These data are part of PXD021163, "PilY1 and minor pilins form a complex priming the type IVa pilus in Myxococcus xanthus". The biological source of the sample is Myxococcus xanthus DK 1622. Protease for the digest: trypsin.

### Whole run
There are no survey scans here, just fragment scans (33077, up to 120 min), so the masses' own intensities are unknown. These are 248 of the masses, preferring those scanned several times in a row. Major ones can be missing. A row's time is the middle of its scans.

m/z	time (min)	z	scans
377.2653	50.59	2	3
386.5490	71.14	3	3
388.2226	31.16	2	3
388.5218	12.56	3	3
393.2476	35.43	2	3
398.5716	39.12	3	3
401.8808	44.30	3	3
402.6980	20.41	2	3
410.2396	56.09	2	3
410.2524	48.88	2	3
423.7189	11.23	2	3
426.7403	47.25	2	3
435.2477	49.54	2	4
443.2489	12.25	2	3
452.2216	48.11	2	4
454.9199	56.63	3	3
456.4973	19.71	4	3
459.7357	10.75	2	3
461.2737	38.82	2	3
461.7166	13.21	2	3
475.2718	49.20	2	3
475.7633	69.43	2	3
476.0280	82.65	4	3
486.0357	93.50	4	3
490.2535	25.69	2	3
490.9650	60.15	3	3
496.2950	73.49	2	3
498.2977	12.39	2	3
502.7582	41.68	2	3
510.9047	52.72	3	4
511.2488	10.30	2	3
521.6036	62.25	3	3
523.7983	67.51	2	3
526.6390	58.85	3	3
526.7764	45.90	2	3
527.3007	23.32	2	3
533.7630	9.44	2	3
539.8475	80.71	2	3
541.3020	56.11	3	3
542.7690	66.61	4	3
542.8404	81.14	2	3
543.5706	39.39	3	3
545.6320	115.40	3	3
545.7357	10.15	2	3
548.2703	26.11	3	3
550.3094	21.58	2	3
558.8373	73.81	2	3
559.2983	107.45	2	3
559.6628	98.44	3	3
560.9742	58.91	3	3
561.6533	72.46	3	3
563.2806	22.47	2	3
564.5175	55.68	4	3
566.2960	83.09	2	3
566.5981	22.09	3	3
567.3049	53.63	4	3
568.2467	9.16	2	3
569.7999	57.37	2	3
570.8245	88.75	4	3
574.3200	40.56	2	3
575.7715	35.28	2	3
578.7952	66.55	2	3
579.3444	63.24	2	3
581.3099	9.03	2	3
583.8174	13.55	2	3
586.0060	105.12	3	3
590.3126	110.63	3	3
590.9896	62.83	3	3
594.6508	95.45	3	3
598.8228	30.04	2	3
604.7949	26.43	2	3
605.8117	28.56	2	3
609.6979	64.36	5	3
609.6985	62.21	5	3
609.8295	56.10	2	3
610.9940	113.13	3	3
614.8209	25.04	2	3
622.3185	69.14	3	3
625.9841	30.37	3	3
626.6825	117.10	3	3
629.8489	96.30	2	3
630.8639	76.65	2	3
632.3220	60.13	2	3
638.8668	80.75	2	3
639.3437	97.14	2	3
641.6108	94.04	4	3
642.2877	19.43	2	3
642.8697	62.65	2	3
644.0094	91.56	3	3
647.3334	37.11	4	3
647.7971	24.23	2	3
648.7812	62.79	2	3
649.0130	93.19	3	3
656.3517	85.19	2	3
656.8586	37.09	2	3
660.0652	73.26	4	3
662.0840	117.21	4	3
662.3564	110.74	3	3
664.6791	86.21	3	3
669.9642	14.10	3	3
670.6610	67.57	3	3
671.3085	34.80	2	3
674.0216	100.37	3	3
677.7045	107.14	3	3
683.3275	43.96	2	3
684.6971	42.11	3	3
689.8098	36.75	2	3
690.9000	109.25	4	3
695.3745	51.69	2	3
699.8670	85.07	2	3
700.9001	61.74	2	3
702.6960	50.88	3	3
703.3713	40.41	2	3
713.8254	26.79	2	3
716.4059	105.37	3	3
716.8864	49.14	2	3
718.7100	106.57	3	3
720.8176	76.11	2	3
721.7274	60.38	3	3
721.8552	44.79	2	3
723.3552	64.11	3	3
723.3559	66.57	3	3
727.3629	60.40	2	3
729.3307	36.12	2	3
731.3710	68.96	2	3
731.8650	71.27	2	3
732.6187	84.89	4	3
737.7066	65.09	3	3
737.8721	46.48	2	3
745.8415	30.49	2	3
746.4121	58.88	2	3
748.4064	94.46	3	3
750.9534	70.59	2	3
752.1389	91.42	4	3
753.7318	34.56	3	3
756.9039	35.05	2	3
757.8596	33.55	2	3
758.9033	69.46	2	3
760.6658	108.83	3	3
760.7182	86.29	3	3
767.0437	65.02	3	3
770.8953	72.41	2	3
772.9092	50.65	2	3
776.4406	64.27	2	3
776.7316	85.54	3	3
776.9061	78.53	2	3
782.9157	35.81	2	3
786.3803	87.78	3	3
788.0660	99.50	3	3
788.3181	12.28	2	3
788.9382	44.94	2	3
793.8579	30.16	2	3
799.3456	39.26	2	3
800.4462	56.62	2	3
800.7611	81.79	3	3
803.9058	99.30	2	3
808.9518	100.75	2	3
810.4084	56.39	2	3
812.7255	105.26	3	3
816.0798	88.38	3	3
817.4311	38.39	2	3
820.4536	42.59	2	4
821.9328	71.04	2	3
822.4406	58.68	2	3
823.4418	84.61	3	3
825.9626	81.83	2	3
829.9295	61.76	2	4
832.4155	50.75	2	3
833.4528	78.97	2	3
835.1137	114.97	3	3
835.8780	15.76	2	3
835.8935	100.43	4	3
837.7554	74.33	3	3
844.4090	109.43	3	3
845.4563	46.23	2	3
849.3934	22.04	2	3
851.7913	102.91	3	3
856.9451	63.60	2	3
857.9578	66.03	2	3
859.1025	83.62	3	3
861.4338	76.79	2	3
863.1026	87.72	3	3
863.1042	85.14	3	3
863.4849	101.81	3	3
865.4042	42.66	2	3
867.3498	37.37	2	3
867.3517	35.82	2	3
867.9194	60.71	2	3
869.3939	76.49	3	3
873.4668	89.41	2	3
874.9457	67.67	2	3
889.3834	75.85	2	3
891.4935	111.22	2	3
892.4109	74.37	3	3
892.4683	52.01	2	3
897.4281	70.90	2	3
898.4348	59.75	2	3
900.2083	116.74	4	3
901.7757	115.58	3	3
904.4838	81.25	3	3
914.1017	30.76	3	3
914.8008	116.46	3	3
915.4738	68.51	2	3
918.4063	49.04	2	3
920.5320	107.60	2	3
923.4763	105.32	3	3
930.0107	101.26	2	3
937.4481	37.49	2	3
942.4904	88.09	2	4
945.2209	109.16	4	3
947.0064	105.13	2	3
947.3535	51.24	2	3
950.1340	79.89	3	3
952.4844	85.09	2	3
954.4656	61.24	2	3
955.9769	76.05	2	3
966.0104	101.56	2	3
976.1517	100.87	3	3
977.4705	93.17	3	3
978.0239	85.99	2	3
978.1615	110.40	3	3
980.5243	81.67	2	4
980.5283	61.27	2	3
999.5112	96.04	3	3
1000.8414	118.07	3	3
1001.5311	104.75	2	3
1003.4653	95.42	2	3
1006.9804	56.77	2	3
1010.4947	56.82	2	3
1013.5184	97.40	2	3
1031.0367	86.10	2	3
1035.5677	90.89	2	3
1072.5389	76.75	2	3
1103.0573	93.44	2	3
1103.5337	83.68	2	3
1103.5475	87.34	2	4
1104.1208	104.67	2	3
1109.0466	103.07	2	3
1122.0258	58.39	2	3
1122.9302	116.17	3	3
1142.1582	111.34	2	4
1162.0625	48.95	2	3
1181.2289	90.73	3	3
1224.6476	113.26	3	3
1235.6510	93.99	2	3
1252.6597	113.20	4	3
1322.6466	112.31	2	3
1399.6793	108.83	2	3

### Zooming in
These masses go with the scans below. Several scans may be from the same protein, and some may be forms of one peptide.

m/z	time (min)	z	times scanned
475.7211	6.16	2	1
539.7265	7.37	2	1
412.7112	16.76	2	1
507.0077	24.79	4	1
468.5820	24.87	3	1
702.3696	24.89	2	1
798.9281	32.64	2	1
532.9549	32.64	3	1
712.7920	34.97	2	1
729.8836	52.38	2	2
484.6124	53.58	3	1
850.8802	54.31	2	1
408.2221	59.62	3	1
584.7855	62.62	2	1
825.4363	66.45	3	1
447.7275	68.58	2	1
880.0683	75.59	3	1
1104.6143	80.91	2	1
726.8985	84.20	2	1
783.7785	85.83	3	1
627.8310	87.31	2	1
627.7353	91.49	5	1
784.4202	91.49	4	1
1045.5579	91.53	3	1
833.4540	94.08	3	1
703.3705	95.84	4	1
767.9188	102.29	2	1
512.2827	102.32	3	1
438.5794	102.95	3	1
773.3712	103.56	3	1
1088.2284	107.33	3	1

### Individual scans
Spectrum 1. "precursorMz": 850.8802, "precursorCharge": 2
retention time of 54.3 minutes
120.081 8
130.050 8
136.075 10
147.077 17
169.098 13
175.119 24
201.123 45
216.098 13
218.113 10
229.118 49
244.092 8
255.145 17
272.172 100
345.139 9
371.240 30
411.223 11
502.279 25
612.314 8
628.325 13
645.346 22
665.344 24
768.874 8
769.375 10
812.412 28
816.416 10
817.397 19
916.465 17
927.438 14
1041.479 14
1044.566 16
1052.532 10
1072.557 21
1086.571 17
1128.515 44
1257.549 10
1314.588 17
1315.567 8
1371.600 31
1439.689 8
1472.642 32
Peak labels: 175.119 y1; 272.172 y2; 371.240 y3; 502.279 y4; 665.344 y5; 812.412 y6; 927.438 y7; 1041.479 y8; 1128.515 y9; 1257.549 y10; 1314.588 y11; 1371.600 y12; 1472.642 y13; 229.118 b2; 255.145 y2-NH3; 201.123 a2; 216.098 internal-TGG; 244.092 internal-GGE; 345.139 internal-ETGG; 120.081 imm. F; 136.075 imm. Y
Possible peptides: {"VETGGESNDFYMVPR": 0.99}
From: JmjC domain protein (MXAN_0946, Q1DDR6)
Likely interfering peptide: YPSEHGIVGDGWLNR, 2+, precursor 850.41. Ions: 645.346 y5; 817.397 y7; 916.465 y8; 1086.571 y10

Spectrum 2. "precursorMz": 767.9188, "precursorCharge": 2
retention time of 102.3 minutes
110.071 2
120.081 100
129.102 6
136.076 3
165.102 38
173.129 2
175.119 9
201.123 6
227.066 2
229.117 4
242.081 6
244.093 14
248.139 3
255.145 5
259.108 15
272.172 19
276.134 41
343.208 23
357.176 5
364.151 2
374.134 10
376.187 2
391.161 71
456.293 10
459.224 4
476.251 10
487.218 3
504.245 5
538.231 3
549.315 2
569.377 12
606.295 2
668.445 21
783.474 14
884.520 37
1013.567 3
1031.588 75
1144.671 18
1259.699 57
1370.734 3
Peak labels: 175.119 y1; 272.172 y2; 343.208 y3; 456.293 y4; 569.377 y5; 668.445 y6; 783.474 y7; 884.520 y8; 1031.588 y9; 1144.671 y10; 1259.699 y11; 276.134 b2; 391.161 b3; 504.245 b4; 255.145 y2-NH3; 1370.734 y12-NH3; 259.108 b2-NH3; 374.134 b3-NH3; 487.218 b4-NH3; 248.139 a2; 476.251 a4; 201.123 internal-DI-CO; 229.117 internal-DI; 244.093 internal-QD; 357.176 internal-QDI; 364.151 internal-FTD; 376.187 internal-DIF; 120.081 imm. F
Possible peptides: {"FQDIFTDVLLAPR": 0.99}
From: Peptidase, M16 (Pitrilysin) family (MXAN_2091, Q1DAK3)

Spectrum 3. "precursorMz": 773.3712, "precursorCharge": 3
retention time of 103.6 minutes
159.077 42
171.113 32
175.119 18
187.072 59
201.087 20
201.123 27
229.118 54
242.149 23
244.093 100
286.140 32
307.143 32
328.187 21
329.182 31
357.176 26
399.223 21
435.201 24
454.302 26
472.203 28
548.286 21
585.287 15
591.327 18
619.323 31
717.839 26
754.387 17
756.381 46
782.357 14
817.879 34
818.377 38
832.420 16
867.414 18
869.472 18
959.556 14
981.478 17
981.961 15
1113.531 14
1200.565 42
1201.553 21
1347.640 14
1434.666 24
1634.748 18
Peak labels: 307.143 y2; 435.201 y3; 548.286 y4; 619.323 y5; 756.381 y6; 869.472 y7; 1113.531 y9; 1200.565 y10; 1347.640 y11; 1434.666 y12; 717.839 y12 2+; 782.357 y13 2+; 1634.748 y14; 817.879 y14 2+; 867.414 y15 2+; 187.072 b2; 244.093 b3; 357.176 b4; 472.203 b5; 585.287 b6; 159.077 a2; 329.182 a4; 171.113 internal-GI; 201.087 internal-AE; 201.123 internal-ID-CO; 229.118 internal-ID; 242.149 internal-IQ; 286.140 internal-GID; 328.187 internal-DLV; 399.223 internal-GIDL; 818.377 y14 2+ M+1
Possible peptides: {"DAGIDLVAESFSDEIHAIQC[+57.0215]K": 0.99}
From: Restriction/modification enzyme (MXAN_1808, Q1DBB9)

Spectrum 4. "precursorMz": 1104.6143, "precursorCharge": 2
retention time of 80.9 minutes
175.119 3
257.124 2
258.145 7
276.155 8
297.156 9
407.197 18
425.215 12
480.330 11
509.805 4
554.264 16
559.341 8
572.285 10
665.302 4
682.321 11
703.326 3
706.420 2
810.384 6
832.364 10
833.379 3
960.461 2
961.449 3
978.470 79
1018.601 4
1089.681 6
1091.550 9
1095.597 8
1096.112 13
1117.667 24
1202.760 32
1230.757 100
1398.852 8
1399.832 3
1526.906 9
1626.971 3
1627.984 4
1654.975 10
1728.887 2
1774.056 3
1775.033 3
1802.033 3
Peak labels: 276.155 y2; 407.197 y3; 554.264 y4; 682.321 y5; 810.384 y6; 978.470 y8; 1091.550 y9; 1728.887 y15; 480.330 b4; 706.420 b6; 1018.601 b9; 509.805 b9 2+; 1117.667 b10; 559.341 b10 2+; 1230.757 b11; 1398.852 b13; 1526.906 b14; 1654.975 b15; 1802.033 b16; 258.145 y2-H2O; 665.302 y5-NH3; 960.461 y8-H2O; 961.449 y8-NH3; 1089.681 a10; 1202.760 a11; 1626.971 a15; 1095.597 p-H2O 2+; 1096.112 p-NH3 2+; 257.124 internal-QQ; 297.156 internal-PAQ; 425.215 internal-PAQQ; 572.285 internal-PAQQF; 703.326 internal-PAQQFM; 1627.984 a15 M+1
Possible peptides: {"LPLRPEAIQVIPAQQFMEK": 0.99}
From: Peptidase, M16 (Pitrilysin) family (MXAN_2091, Q1DAK3)

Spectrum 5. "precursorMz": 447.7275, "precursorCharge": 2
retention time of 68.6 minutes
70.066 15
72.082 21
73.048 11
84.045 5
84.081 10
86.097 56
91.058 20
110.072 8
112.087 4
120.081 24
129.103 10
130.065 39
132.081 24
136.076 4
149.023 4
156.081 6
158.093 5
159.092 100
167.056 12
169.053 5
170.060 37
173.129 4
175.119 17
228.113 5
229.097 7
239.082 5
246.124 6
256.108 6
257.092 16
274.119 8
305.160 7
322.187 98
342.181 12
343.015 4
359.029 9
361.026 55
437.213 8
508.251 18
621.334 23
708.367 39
Peak labels: 175.119 y1; 322.187 y2; 437.213 y3; 508.251 y4; 621.334 y5; 708.367 y6; 274.119 b2; 158.093 y1-NH3; 305.160 y2-NH3; 256.108 b2-H2O; 246.124 a2; 86.097 imm. L/I; 112.087 imm. R-NH3; 120.081 imm. F; 159.092 imm. W
Possible peptides: {"WSLADFR": 0.99}
From: JmjC domain protein (MXAN_0946, Q1DDR6)

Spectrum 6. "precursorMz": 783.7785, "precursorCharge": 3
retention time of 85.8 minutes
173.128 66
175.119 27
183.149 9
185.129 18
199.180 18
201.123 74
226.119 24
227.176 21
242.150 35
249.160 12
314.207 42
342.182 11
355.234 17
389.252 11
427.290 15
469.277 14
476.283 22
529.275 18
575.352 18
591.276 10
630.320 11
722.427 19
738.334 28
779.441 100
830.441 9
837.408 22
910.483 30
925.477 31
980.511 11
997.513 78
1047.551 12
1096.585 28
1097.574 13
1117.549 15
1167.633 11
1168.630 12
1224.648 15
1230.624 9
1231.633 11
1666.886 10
Peak labels: 175.119 y1; 389.252 y3; 476.283 y4; 575.352 y5; 722.427 y6; 779.441 y7; 910.483 y8; 997.513 y9; 1096.585 y10; 1666.886 y16; 201.123 b2; 314.207 b3; 427.290 b4; 173.128 a2; 199.180 internal-II-CO; 227.176 internal-II
Possible peptides: {"TVIIQKPTLSTAVSMGFVSTIR": 0.99}
From: Peptidase, M16 (Pitrilysin) family (MXAN_2091, Q1DAK3)
Likely interfering peptide: ALGLLTVSDHIITGESLTPQER, 3+, precursor 784.09. Ions: 185.129 b2; 242.150 b3; 355.234 b4; 529.275 y4; 630.320 y5; 830.441 y7; 1117.549 y10

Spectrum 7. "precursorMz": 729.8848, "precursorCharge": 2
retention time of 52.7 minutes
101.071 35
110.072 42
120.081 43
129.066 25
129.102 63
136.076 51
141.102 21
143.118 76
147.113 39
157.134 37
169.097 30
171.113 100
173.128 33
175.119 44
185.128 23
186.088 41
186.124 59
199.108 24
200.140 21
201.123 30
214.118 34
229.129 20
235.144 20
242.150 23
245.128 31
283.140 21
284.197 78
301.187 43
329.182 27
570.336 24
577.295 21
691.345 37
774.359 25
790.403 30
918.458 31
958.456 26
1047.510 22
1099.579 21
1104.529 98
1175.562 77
Peak labels: 147.113 y1; 301.187 y3; 577.295 y5; 691.345 y6; 790.403 y7; 918.458 y8; 1047.510 y9; 1104.529 y10; 1175.562 y11; 171.113 b2; 284.197 b3; 129.102 y1-H2O; 143.118 a2; 129.066 internal-AG; 157.134 internal-IA-CO; 185.128 internal-IA; 186.124 internal-VN-CO; 214.118 internal-VN; 242.150 internal-IAG; 101.071 imm. Q; 120.081 imm. F
Possible peptides: {"AVIAGEQVNFEGPK": 0.99}
From: Large ribosomal subunit protein uL6 (rplF, Q1D760)

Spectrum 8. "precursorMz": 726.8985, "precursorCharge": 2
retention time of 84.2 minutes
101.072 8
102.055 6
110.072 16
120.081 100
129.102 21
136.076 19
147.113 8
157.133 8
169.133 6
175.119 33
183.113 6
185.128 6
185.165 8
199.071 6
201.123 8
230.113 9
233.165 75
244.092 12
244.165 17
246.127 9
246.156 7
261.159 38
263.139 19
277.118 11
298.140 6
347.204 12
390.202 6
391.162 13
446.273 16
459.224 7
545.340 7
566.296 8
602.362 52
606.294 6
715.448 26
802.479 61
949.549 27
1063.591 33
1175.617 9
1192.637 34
Peak labels: 175.119 y1; 246.156 y2; 347.204 y3; 446.273 y4; 545.340 y5; 602.362 y6; 715.448 y7; 802.479 y8; 949.549 y9; 1063.591 y10; 1192.637 y11; 261.159 b2; 390.202 b3; 1175.617 y11-NH3; 233.165 a2; 183.113 internal-SL-H2O; 201.123 internal-SL; 244.092 internal-EN; 277.118 internal-FE; 391.162 internal-FEN; 102.055 imm. E; 120.081 imm. F
Possible peptides: {"LFENFSLGVVTAR": 0.99}
From: Restriction/modification enzyme (MXAN_1808, Q1DBB9)

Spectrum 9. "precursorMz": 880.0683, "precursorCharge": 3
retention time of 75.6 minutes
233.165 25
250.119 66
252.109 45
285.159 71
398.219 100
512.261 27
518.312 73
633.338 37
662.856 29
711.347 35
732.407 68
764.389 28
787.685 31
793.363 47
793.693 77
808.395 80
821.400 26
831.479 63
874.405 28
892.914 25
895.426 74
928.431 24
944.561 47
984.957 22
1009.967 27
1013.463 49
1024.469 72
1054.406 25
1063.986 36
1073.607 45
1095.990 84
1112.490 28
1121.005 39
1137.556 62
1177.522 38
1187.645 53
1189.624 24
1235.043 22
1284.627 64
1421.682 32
Peak labels: 711.347 y6; 808.395 y7; 895.426 y8; 1024.469 y9; 1137.556 y10; 1284.627 y11; 1421.682 y12; 892.914 y15 2+; 928.431 y16 2+; 1009.967 y17 2+; 1095.990 y19 2+; 1177.522 y20 2+; 285.159 b3; 398.219 internal-HFI
Possible peptides: {"GLNYGDYAYAEHFIESPGTTYNR": 0.99}
From: Peptidase, M16 (Pitrilysin) family (MXAN_2091, Q1DAK3)

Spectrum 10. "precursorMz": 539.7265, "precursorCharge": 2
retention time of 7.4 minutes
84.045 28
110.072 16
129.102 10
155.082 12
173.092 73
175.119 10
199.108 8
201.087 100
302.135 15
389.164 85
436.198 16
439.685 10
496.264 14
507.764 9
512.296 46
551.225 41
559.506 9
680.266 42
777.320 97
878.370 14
Peak labels: 175.119 y1; 436.198 y3; 551.225 y4; 680.266 y5; 777.320 y6; 389.164 y6 2+; 878.370 y7; 439.685 y7 2+; 201.087 b2; 302.135 b3; 173.092 a2; 199.108 internal-TP; 84.045 imm. E-H2O
Possible peptides: {"AETPEDTC[+57.0215]R": 0.99}
From: Restriction/modification enzyme (MXAN_1808, Q1DBB9)

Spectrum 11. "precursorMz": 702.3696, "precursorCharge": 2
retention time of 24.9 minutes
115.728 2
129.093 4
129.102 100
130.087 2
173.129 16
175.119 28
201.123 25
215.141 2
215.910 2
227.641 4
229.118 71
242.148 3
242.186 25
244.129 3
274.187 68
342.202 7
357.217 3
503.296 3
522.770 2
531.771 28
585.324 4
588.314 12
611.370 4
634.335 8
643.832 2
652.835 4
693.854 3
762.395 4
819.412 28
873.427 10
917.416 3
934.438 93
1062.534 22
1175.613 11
Peak labels: 175.119 y1; 503.296 y4; 634.335 y5; 762.395 y6; 819.412 y7; 934.438 y8; 1062.534 y9; 531.771 y9 2+; 1175.613 y10; 588.314 y10 2+; 652.835 y11 2+; 229.118 b2; 342.202 b3; 585.324 b5; 917.416 y8-NH3; 522.770 y9-H2O 2+; 643.832 y11-H2O 2+; 201.123 a2; 693.854 p-NH3 2+; 242.186 internal-IK; 244.129 internal-KD
Possible peptides: {"VEIKDGQMTVQR": 0.99}
From: Large ribosomal subunit protein uL6 (rplF, Q1D760)

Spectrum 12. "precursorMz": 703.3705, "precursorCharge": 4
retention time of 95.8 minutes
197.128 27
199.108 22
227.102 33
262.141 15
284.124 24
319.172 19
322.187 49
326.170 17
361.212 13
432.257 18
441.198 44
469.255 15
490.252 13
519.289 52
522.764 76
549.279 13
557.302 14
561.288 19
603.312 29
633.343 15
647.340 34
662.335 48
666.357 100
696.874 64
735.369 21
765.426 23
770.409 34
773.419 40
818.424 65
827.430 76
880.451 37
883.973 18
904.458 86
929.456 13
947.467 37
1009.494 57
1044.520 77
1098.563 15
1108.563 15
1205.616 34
Peak labels: 262.141 y2; 361.212 y3; 490.252 y4; 561.288 y5; 662.335 y6; 818.424 y8; 947.467 y9; 1044.520 y10; 522.764 y10 2+; 322.187 b3; 469.255 b4; 549.279 b10 2+; 647.340 b12 2+; 696.874 b13 2+; 770.409 b14 2+; 827.430 b15 2+; 883.973 b16 2+; 929.456 y9-H2O; 197.128 internal-PV; 199.108 internal-PE-CO; 227.102 internal-PE; 284.124 internal-PEG
Possible peptides: {"AIHFSLGFSHPVVFNLPEGVTAEVDK": 0.85, "AIHFALGYSHPVVFNLPEGVTAEVDK": 0.15}
From: Large ribosomal subunit protein uL6 (rplF, Q1D760)

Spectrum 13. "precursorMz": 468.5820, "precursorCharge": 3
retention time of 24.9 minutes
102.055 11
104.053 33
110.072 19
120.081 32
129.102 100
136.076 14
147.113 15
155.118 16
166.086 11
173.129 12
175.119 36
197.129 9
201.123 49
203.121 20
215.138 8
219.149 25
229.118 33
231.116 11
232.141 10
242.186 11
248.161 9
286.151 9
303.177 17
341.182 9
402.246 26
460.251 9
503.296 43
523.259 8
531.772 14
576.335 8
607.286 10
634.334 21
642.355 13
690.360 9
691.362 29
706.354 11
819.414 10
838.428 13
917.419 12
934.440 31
The same neutral mass as scan 11, at another charge and at about the same time. Shared peaks include scan 11's b2, y1, y4, y5, y7, y8 and y9 2+.
Peak labels: 175.119 y1; 303.177 y2; 402.246 y3; 503.296 y4; 634.334 y5; 819.414 y7; 934.440 y8; 531.772 y9 2+; 229.118 b2; 286.151 y2-NH3; 917.419 y8-NH3; 523.259 y9-NH3 2+; 201.123 a2; 242.186 internal-IK; 102.055 imm. E; 104.053 imm. M
Possible peptides: {"VEIKDGQMTVQR": 0.99}
From: Large ribosomal subunit protein uL6 (rplF, Q1D760)

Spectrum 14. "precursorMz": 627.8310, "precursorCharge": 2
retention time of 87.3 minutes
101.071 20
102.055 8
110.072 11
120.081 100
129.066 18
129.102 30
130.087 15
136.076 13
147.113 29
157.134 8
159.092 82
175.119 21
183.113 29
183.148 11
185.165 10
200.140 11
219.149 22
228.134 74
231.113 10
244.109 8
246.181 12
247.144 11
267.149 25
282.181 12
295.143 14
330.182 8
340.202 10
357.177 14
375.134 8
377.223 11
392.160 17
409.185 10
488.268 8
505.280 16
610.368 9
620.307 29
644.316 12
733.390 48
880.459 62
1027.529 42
Peak labels: 147.113 y1; 246.181 y2; 377.223 y3; 505.280 y4; 620.307 y5; 733.390 y6; 880.459 y7; 1027.529 y8; 129.066 b2; 228.134 b3; 129.102 y1-H2O; 130.087 y1-NH3; 101.071 a2; 200.140 a3; 219.149 internal-VF-CO; 247.144 internal-VF; 267.149 internal-FF-CO; 295.143 internal-FF; 357.177 internal-LDQ; 375.134 internal-DQM; 120.081 imm. F
Possible peptides: {"GAVFFLDQMVK": 0.99}
From: Peptidase, M16 (Pitrilysin) family (MXAN_2091, Q1DAK3)

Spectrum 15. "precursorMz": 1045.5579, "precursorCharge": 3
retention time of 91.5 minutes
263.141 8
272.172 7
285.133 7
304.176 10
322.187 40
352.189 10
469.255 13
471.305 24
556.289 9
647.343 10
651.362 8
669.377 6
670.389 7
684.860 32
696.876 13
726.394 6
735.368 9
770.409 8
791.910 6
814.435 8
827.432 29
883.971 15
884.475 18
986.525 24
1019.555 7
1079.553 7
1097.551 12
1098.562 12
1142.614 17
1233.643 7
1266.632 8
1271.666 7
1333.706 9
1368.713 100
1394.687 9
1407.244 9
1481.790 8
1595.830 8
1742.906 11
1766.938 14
Against scan 12, the neutral mass is about 324.20 Da heavier. The peaks in common include that scan's b3, b4, b12 2+, b13 2+, b14 2+, b15 2+ and b16 2+. Moved by the same mass: scan 12's y4 to 814.435 (y7 here), y6 to 986.525 (y9 here), y8 to 1142.614 (y11 here), y9 to 1271.666 (y12 here), y10 to 1368.713 (y13 here).
Peak labels: 272.172 y2; 471.305 y4; 814.435 y7; 986.525 y9; 1142.614 y11; 1271.666 y12; 1368.713 y13; 684.860 y13 2+; 1481.790 y14; 1595.830 y15; 1742.906 y16; 1019.555 y19 2+; 1233.643 y23 2+; 1333.706 y25 2+; 1407.244 y26 2+; 322.187 b3; 469.255 b4; 556.289 b5; 669.377 b6; 726.394 b7; 1097.551 b10; 647.343 b12 2+; 696.876 b13 2+; 770.409 b14 2+; 827.432 b15 2+; 1766.938 b16; 883.971 b16 2+; 304.176 b3-H2O; 651.362 b6-H2O; 1079.553 b10-H2O; 285.133 internal-HF; 670.389 internal-PVVFNL; 884.475 b16 2+ M+1; 1098.562 b10 M+1
Possible peptides: {"AIHFSLGFSHPVVFNLPEGVTAEVDKAPR": 0.99}
From: Large ribosomal subunit protein uL6 (rplF, Q1D760)

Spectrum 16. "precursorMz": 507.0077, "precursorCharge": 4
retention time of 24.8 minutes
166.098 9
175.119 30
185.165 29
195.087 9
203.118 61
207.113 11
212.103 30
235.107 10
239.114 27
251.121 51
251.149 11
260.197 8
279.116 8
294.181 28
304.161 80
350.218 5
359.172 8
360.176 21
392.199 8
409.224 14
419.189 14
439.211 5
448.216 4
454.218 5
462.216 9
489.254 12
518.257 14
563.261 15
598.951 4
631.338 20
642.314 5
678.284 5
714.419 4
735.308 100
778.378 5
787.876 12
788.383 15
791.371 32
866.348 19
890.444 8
Peak labels: 175.119 y1; 304.161 y2; 419.189 y3; 518.257 y4; 631.338 y5; 791.371 y6; 890.444 y7; 642.314 y11 2+; 787.876 y14 2+; 350.218 b3; 251.121 y4-NH3 2+; 185.165 a2; 788.383 y14 2+ M+1
Possible peptides: {"VLHTPGHAQGHVC[+57.0215]LVDER": 0.99}
From: Metallo-beta-lactamase family protein (MXAN_5949, Q1CZT7)

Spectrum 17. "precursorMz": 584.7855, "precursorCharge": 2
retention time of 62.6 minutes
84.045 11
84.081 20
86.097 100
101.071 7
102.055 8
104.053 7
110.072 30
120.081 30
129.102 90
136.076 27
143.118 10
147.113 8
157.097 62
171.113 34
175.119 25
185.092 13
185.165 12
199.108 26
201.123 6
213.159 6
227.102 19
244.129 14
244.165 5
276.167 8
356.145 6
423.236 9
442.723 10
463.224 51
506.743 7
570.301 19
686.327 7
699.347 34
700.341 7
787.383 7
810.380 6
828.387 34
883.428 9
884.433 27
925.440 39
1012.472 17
Peak labels: 175.119 y1; 276.167 y2; 423.236 y3; 570.301 y4; 699.347 y5; 828.387 y6; 925.440 y7; 463.224 y7 2+; 1012.472 y8; 506.743 y8 2+; 157.097 b2; 244.129 b3; 810.380 y6-H2O; 129.102 a2; 185.092 internal-SP; 199.108 internal-PE-CO; 227.102 internal-PE; 356.145 internal-PEE; 84.045 imm. E-H2O; 102.055 imm. E; 120.081 imm. F
Possible peptides: {"GVSPEEFFTR": 0.99}
From: JmjC domain protein (MXAN_0946, Q1DDR6)

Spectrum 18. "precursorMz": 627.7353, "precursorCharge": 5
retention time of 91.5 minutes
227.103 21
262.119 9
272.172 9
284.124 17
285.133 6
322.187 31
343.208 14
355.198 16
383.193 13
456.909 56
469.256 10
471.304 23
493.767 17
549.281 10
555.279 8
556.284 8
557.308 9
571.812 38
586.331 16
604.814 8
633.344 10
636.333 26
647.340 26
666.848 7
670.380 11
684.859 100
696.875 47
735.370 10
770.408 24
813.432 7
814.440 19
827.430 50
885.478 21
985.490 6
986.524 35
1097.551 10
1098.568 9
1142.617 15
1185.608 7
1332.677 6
The same neutral mass as scan 15, in a different charge state and at about the same time. The peaks in common include that scan's b14 2+, b15 2+, y2, y4, y7, y9, y11 and y13 2+.
Peak labels: 272.172 y2; 343.208 y3; 471.304 y4; 586.331 y5; 814.440 y7; 885.478 y8; 986.524 y9; 493.767 y9 2+; 1142.617 y11; 571.812 y11 2+; 636.333 y12 2+; 684.859 y13 2+; 456.909 y13 3+; 322.187 b3; 469.256 b4; 556.284 b5; 1097.551 b10; 549.281 b10 2+; 647.340 b12 2+; 696.875 b13 2+; 770.408 b14 2+; 827.430 b15 2+; 1332.677 b25 2+; 227.103 internal-PE; 262.119 internal-FN; 284.124 internal-PEG; 285.133 internal-HF; 383.193 internal-PEGV; 555.279 internal-PEGVTA; 557.308 internal-PVVFN
Possible peptides: {"AIHFSLGFSHPVVFNLPEGVTAEVDKAPR": 0.95}
From: Large ribosomal subunit protein uL6 (rplF, Q1D760)

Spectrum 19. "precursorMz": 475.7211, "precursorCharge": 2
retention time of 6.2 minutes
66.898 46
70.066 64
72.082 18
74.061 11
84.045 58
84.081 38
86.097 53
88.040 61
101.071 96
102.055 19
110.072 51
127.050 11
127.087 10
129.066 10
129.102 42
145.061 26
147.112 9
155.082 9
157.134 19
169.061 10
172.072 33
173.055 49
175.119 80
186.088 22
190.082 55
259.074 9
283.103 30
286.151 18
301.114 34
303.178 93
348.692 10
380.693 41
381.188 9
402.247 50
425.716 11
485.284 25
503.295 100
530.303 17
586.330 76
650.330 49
Against scan 13, this peptide measures about 453.30 Da lighter. The peaks in common include that scan's y1, y2, y3 and y4.
Peak labels: 175.119 y1; 303.178 y2; 402.247 y3; 503.295 y4; 650.330 y5; 173.055 b2; 301.114 b3; 286.151 y2-NH3; 485.284 y4-H2O; 586.330 y5-CH4SO; 380.693 y6-H2O 2+; 381.188 y6-NH3 2+; 283.103 b3-H2O; 88.040 a1; 145.061 a2; 186.088 internal-GQ; 72.082 imm. V; 74.061 imm. T; 84.045 imm. Q-NH3; 101.071 imm. Q
Possible peptides: {"DGQM[+15.9949]TVQR": 0.99}
From: Large ribosomal subunit protein uL6 (rplF, Q1D760)

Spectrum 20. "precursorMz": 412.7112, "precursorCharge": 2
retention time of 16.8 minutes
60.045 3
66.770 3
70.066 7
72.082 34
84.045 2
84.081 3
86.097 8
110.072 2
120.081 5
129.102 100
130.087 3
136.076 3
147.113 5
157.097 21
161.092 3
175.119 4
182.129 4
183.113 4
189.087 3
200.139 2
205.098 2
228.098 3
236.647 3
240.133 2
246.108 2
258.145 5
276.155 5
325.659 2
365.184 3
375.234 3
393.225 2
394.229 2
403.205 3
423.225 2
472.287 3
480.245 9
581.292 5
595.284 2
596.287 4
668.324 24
Peak labels: 147.113 y1; 276.155 y2; 423.225 y3; 480.245 y4; 581.292 y5; 668.324 y6; 157.097 b2; 130.087 y1-NH3; 258.145 y2-H2O; 325.659 y6-H2O 2+; 129.102 a2; 161.092 internal-ST-CO; 189.087 internal-ST; 205.098 internal-GF; 228.098 internal-STG-H2O; 246.108 internal-STG; 60.045 imm. S; 72.082 imm. V; 84.045 imm. E-H2O; 84.081 imm. K-NH3; 120.081 imm. F
Possible peptides: {"GVSTGFEK": 0.99}
From: Large ribosomal subunit protein uL6 (rplF, Q1D760)

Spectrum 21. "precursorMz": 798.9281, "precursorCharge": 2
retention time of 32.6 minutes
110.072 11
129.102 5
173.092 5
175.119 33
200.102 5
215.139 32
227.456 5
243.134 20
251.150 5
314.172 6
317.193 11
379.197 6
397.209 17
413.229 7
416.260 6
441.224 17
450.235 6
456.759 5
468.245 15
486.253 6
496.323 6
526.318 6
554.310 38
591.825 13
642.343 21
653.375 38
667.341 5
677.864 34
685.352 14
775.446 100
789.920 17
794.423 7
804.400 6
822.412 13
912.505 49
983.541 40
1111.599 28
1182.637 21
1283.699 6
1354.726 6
Peak labels: 175.119 y1; 317.193 y3; 416.260 y4; 775.446 y7; 912.505 y8; 456.759 y8 2+; 983.541 y9; 1111.599 y10; 1182.637 y11; 591.825 y11 2+; 642.343 y12 2+; 1354.726 y13; 677.864 y13 2+; 243.134 b2; 314.172 b3; 486.253 b5; 685.352 b7; 822.412 b8; 397.209 b4-H2O; 468.245 b5-H2O; 667.341 b7-H2O; 804.400 b8-H2O; 215.139 a2; 789.920 p-H2O 2+; 173.092 internal-AT; 200.102 internal-AQ; 110.072 imm. H
Possible peptides: {"EIATAQAHPYVVAAR": 0.99}
From: JmjC domain protein (MXAN_0946, Q1DDR6)

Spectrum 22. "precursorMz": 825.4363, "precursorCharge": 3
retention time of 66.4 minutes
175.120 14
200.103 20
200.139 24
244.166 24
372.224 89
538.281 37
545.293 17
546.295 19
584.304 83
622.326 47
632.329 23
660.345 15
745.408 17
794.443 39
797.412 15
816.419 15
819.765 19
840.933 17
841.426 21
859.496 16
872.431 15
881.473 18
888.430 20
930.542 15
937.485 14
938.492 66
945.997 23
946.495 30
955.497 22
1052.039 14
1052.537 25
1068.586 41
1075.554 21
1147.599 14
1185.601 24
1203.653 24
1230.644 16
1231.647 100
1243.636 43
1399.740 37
Peak labels: 372.224 y4; 584.304 y6; 794.443 y8; 881.473 y9; 938.492 y10; 1075.554 y11; 538.281 y11 2+; 1243.636 y13; 622.326 y13 2+; 955.497 b8; 1068.586 b9; 1231.647 b10; 1399.740 b12; 797.412 b14 2+; 840.933 b15 2+; 945.997 b17 2+; 1052.039 b19 2+; 200.139 y2-H2O; 937.485 b8-H2O; 1203.653 a10; 819.765 p-NH3 3+; 946.495 b17 2+ M+1; 1052.537 b19 2+ M+1
Possible peptides: {"LRDWPVSTLYPAHGSPIPDGPAK": 0.90}
From: Metallo-beta-lactamase family protein (MXAN_5949, Q1CZT7)

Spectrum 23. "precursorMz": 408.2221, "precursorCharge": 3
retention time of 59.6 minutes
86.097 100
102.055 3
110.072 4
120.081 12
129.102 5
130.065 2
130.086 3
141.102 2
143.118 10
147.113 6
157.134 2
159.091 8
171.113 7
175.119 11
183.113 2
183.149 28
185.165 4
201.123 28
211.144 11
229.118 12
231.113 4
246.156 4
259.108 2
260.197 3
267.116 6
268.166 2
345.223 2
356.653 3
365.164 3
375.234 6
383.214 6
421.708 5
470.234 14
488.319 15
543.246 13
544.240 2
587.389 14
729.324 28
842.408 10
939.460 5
Peak labels: 175.119 y1; 246.156 y2; 383.214 y3; 543.246 y4; 729.324 y5; 365.164 y5 2+; 842.408 y6; 421.708 y6 2+; 939.460 y7; 470.234 y7 2+; 171.113 b2; 356.653 y5-NH3 2+; 143.118 a2; 183.149 internal-IP-CO; 211.144 internal-IP; 268.166 internal-GIP; 86.097 imm. L/I; 110.072 imm. H; 159.091 imm. W
Possible peptides: {"LGIPLWC[+57.0215]HAR": 0.99}
From: Metallo-beta-lactamase family protein (MXAN_5949, Q1CZT7)

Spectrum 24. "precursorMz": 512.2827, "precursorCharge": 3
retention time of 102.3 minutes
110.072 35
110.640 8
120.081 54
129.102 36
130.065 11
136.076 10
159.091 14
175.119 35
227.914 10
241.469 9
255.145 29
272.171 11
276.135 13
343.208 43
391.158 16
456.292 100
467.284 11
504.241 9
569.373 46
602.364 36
Same neutral mass as scan 2, in a different charge state and at about the same time. Shared peaks include scan 2's b2, b3, b4, y1, y2, y3, y4 and y5.
Peak labels: 175.119 y1; 272.171 y2; 343.208 y3; 456.292 y4; 569.373 y5; 276.135 b2; 391.158 b3; 504.241 b4; 255.145 y2-NH3; 120.081 imm. F
Possible peptides: {"FQDIFTDVLLAPR": 0.99}
From: Peptidase, M16 (Pitrilysin) family (MXAN_2091, Q1DAK3)

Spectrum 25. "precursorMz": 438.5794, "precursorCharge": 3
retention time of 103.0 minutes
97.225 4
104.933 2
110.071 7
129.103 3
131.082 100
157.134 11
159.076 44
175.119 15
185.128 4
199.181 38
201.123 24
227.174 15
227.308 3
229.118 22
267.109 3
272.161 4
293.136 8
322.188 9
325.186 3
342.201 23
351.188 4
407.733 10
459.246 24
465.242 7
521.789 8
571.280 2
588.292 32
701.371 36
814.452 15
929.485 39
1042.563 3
Peak labels: 175.119 y1; 322.188 y2; 459.246 y3; 588.292 y4; 701.371 y5; 351.188 y5 2+; 814.452 y6; 407.733 y6 2+; 929.485 y7; 465.242 y7 2+; 1042.563 y8; 521.789 y8 2+; 159.076 b2; 272.161 b3; 131.082 a2; 157.134 internal-AL-CO; 185.128 internal-AL; 199.181 internal-LL-CO; 201.123 internal-LD-CO; 227.174 internal-LL; 229.118 internal-LD; 267.109 internal-EH; 342.201 internal-LLD; 110.071 imm. H
Possible peptides: {"SALLDLLEHFR": 0.99}
From: Restriction/modification enzyme (MXAN_1808, Q1DBB9)

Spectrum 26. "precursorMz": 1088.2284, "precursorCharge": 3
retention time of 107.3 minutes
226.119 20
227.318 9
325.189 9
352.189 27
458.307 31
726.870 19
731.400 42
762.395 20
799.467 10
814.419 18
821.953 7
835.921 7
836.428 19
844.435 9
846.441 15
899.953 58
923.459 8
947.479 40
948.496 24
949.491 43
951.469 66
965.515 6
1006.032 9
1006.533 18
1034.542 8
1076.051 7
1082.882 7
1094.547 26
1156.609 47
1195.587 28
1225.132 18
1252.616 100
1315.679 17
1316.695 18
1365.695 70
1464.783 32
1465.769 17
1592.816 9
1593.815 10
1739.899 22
Peak labels: 458.307 y4; 731.400 y7; 846.441 y8; 947.479 y9; 1094.547 y10; 1195.587 y11; 1252.616 y12; 1365.695 y13; 1464.783 y14; 1592.816 y15; 1739.899 y16; 1156.609 y22 2+; 1225.132 y23 2+; 814.419 b8; 951.469 b9; 1315.679 b13; 726.870 b14 2+; 762.395 b15 2+; 835.921 b16 2+; 899.953 b17 2+; 949.491 b18 2+; 1006.032 b19 2+; 1034.542 b20 2+; 1076.051 b21-H2O 2+; 1006.533 b19 2+ M+1; 1593.815 y15 M+1
Possible peptides: {"WGDGTALLHPPAVHAFQVLGTFTDASDVLAR": 0.99}
From: Metallo-beta-lactamase family protein (MXAN_5949, Q1CZT7)

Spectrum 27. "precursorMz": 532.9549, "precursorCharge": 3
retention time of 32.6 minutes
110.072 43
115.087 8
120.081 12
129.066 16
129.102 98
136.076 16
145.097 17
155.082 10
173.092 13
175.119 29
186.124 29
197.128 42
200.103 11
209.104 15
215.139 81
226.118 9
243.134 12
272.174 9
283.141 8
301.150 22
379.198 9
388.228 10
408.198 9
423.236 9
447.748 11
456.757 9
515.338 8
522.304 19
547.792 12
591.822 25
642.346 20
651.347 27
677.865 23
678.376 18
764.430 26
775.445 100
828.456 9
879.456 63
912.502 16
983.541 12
The same neutral mass as scan 21, at another charge and at about the same time. Shared peaks include that scan's y1, y7, y8, y8 2+, y9, y11 2+, y12 2+ and y13 2+.
Peak labels: 175.119 y1; 775.445 y7; 388.228 y7 2+; 912.502 y8; 456.757 y8 2+; 983.541 y9; 591.822 y11 2+; 642.346 y12 2+; 677.865 y13 2+; 243.134 b2; 547.792 y10-NH3 2+; 215.139 a2; 145.097 internal-AT-CO; 155.082 internal-AT-H2O; 173.092 internal-AT; 200.103 internal-AQ; 209.104 internal-AH; 408.198 internal-AQAH; 110.072 imm. H; 136.076 imm. Y
Possible peptides: {"EIATAQAHPYVVAAR": 0.99}
From: JmjC domain protein (MXAN_0946, Q1DDR6)
Likely interfering peptide: GKDLEVTFR, 2+, precursor 532.79. Ions: 186.124 b2; 301.150 b3; 423.236 y3; 522.304 y4; 651.347 y5; 764.430 y6; 879.456 y7

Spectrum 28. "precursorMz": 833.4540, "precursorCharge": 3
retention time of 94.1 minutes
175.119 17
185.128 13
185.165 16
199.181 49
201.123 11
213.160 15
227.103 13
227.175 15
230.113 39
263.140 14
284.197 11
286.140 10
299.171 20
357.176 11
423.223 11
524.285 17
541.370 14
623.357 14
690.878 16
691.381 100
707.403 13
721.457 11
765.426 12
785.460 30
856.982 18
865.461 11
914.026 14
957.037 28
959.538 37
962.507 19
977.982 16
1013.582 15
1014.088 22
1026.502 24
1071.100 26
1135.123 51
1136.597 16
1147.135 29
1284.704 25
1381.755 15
Peak labels: 175.119 y1; 865.461 y8; 962.507 y9; 707.403 y13 2+; 856.982 y15 2+; 957.037 y17 2+; 1013.582 y18 2+; 1071.100 y19 2+; 1135.123 y20 2+; 230.113 b2; 357.176 internal-QDL; 1014.088 y18 2+ M+1
Possible peptides: {"TQQDLSLWIRPVVPTNGVFATR": 0.90}
From: Peptidase, M16 (Pitrilysin) family (MXAN_2091, Q1DAK3)

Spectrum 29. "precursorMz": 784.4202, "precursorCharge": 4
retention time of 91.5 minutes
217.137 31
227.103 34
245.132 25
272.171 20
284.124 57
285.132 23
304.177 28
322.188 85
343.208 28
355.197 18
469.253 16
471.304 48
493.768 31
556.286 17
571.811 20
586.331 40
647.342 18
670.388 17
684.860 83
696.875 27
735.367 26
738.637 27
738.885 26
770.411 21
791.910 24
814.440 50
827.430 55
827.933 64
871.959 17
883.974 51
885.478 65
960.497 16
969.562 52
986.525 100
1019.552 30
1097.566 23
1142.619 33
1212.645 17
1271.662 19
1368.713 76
Same neutral mass as scan 15, at another charge and at about the same time. Shared peaks include that scan's y4, y7, y9, y11, y12, y13, y13 2+ and y19 2+.
Peak labels: 272.171 y2; 343.208 y3; 471.304 y4; 586.331 y5; 814.440 y7; 885.478 y8; 986.525 y9; 493.768 y9 2+; 1142.619 y11; 571.811 y11 2+; 1271.662 y12; 1368.713 y13; 684.860 y13 2+; 871.959 y16 2+; 1019.552 y19 2+; 322.188 b3; 469.253 b4; 556.286 b5; 960.497 b9; 1097.566 b10; 647.342 b12 2+; 696.875 b13 2+; 770.411 b14 2+; 827.430 b15 2+; 883.974 b16 2+; 304.177 b3-H2O; 227.103 internal-PE; 284.124 internal-PEG; 285.132 internal-HF; 670.388 internal-PVVFNL; 827.933 b15 2+ M+1
Possible peptides: {"AIHFSLGFSHPVVFNLPEGVTAEVDKAPR": 0.85, "something else": 0.15}
From: Large ribosomal subunit protein uL6 (rplF, Q1D760)

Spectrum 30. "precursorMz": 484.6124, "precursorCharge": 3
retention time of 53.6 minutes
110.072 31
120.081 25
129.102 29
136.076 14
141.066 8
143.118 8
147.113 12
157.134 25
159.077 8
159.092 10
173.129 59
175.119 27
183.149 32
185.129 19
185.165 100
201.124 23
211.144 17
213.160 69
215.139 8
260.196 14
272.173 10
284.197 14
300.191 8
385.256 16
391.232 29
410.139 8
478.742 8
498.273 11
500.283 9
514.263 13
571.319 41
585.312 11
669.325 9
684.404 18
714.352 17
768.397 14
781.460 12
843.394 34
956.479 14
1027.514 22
Peak labels: 175.119 y1; 498.273 y4; 585.312 y5; 714.352 y6; 843.394 y7; 956.479 y8; 478.742 y8 2+; 1027.514 y9; 514.263 y9 2+; 213.160 b2; 185.165 a2; 157.134 internal-LA-CO; 185.129 internal-LA; 284.197 internal-VLA; 110.072 imm. H
Possible peptides: {"VIVLAIEESHVSR": 0.99}
From: Restriction/modification enzyme (MXAN_1808, Q1DBB9)
Likely interfering peptide: ADPLADLPR, 2+, precursor 484.26. Ions: 272.173 y2; 385.256 y3; 500.283 y4; 571.319 y5; 684.404 y6; 781.460 y7

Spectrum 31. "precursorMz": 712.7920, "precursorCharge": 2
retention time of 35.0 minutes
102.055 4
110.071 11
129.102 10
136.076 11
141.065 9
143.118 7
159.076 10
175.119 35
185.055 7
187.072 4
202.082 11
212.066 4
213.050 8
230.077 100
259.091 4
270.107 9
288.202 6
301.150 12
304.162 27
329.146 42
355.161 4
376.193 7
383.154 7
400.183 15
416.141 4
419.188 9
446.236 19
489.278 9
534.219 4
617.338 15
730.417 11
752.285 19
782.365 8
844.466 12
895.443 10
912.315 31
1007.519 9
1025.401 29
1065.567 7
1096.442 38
Peak labels: 175.119 y1; 304.162 y2; 419.188 y3; 534.219 y4; 752.285 y6; 912.315 y7; 1025.401 y8; 1096.442 y9; 230.077 b2; 329.146 b3; 400.183 b4; 212.066 b2-H2O; 213.050 b2-NH3; 383.154 b4-NH3; 202.082 a2; 301.150 a3; 102.055 imm. E
Possible peptides: {"DNVALC[+57.0215]SMDDER": 0.99}
From: Restriction/modification enzyme (MXAN_1808, Q1DBB9)

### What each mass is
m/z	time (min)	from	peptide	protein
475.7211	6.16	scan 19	DGQM[+15.9949]TVQR	rplF
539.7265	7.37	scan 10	AETPEDTC[+57.0215]R	Restriction/modification enzyme (Q1DBB9)
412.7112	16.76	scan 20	GVSTGFEK	rplF
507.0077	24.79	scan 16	VLHTPGHAQGHVC[+57.0215]LVDER	Metallo-beta-lactamase family protein (Q1CZT7)
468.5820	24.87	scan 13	VEIKDGQMTVQR	rplF
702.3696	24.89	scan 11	VEIKDGQMTVQR	rplF
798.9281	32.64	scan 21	EIATAQAHPYVVAAR	JmjC domain protein (Q1DDR6)
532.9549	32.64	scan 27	EIATAQAHPYVVAAR	JmjC domain protein (Q1DDR6)
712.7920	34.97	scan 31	DNVALC[+57.0215]SMDDER	Restriction/modification enzyme (Q1DBB9)
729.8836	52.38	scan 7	AVIAGEQVNFEGPK	rplF
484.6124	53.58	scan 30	VIVLAIEESHVSR	Restriction/modification enzyme (Q1DBB9)
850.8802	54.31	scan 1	VETGGESNDFYMVPR	JmjC domain protein (Q1DDR6)
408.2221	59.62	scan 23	LGIPLWC[+57.0215]HAR	Metallo-beta-lactamase family protein (Q1CZT7)
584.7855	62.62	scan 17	GVSPEEFFTR	JmjC domain protein (Q1DDR6)
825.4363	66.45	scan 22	LRDWPVSTLYPAHGSPIPDGPAK	Metallo-beta-lactamase family protein (Q1CZT7)
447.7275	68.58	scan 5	WSLADFR	JmjC domain protein (Q1DDR6)
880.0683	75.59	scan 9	GLNYGDYAYAEHFIESPGTTYNR	Peptidase, M16 (Pitrilysin) family (Q1DAK3)
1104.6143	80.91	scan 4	LPLRPEAIQVIPAQQFMEK	Peptidase, M16 (Pitrilysin) family (Q1DAK3)
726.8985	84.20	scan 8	LFENFSLGVVTAR	Restriction/modification enzyme (Q1DBB9)
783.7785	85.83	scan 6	TVIIQKPTLSTAVSMGFVSTIR	Peptidase, M16 (Pitrilysin) family (Q1DAK3)
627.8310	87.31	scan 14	GAVFFLDQMVK	Peptidase, M16 (Pitrilysin) family (Q1DAK3)
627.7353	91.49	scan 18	AIHFSLGFSHPVVFNLPEGVTAEVDKAPR	rplF
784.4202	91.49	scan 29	AIHFSLGFSHPVVFNLPEGVTAEVDKAPR	rplF
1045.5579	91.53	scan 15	AIHFSLGFSHPVVFNLPEGVTAEVDKAPR	rplF
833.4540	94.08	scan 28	TQQDLSLWIRPVVPTNGVFATR	Peptidase, M16 (Pitrilysin) family (Q1DAK3)
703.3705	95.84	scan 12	AIHFSLGFSHPVVFNLPEGVTAEVDK	rplF
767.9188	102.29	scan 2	FQDIFTDVLLAPR	Peptidase, M16 (Pitrilysin) family (Q1DAK3)
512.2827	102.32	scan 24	FQDIFTDVLLAPR	Peptidase, M16 (Pitrilysin) family (Q1DAK3)
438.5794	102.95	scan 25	SALLDLLEHFR	Restriction/modification enzyme (Q1DBB9)
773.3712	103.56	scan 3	DAGIDLVAESFSDEIHAIQC[+57.0215]K	Restriction/modification enzyme (Q1DBB9)
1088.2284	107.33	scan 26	WGDGTALLHPPAVHAFQVLGTFTDASDVLAR	Metallo-beta-lactamase family protein (Q1CZT7)

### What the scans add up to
- Scans 1, 5, 17, 21 and 27: 4 peptides of JmjC domain protein (MXAN_0946, Q1DDR6). These scans cover residues 46-60, 93-102, 125-131 and 171-185 of its 335 residues.
- Scans 2, 4, 6, 9, 14, 24 and 28: 6 peptides of Peptidase, M16 (Pitrilysin) family (MXAN_2091, Q1DAK3). These scans cover residues 154-166, 285-306, 341-363, 369-401 and 520-538 of its 538 residues.
- Scans 3, 8, 10, 25, 30 and 31: 6 peptides of Restriction/modification enzyme (MXAN_1808, Q1DBB9). These scans cover residues 2-12, 62-82, 377-388, 413-425, 547-555 and 1240-1252 of its 1656 residues.
- Scans 7, 11, 12, 13, 15, 18, 19, 20 and 29: 6 peptides of Large ribosomal subunit protein uL6 (rplF, Q1D760). These scans cover residues 17-30, 43-54, 78-85 and 102-130 of its 188 residues.
- Scans 16, 22, 23 and 26: 4 peptides of Metallo-beta-lactamase family protein (MXAN_5949, Q1CZT7). These scans cover residues 10-40, 140-149, 180-197 and 232-254 of its 326 residues.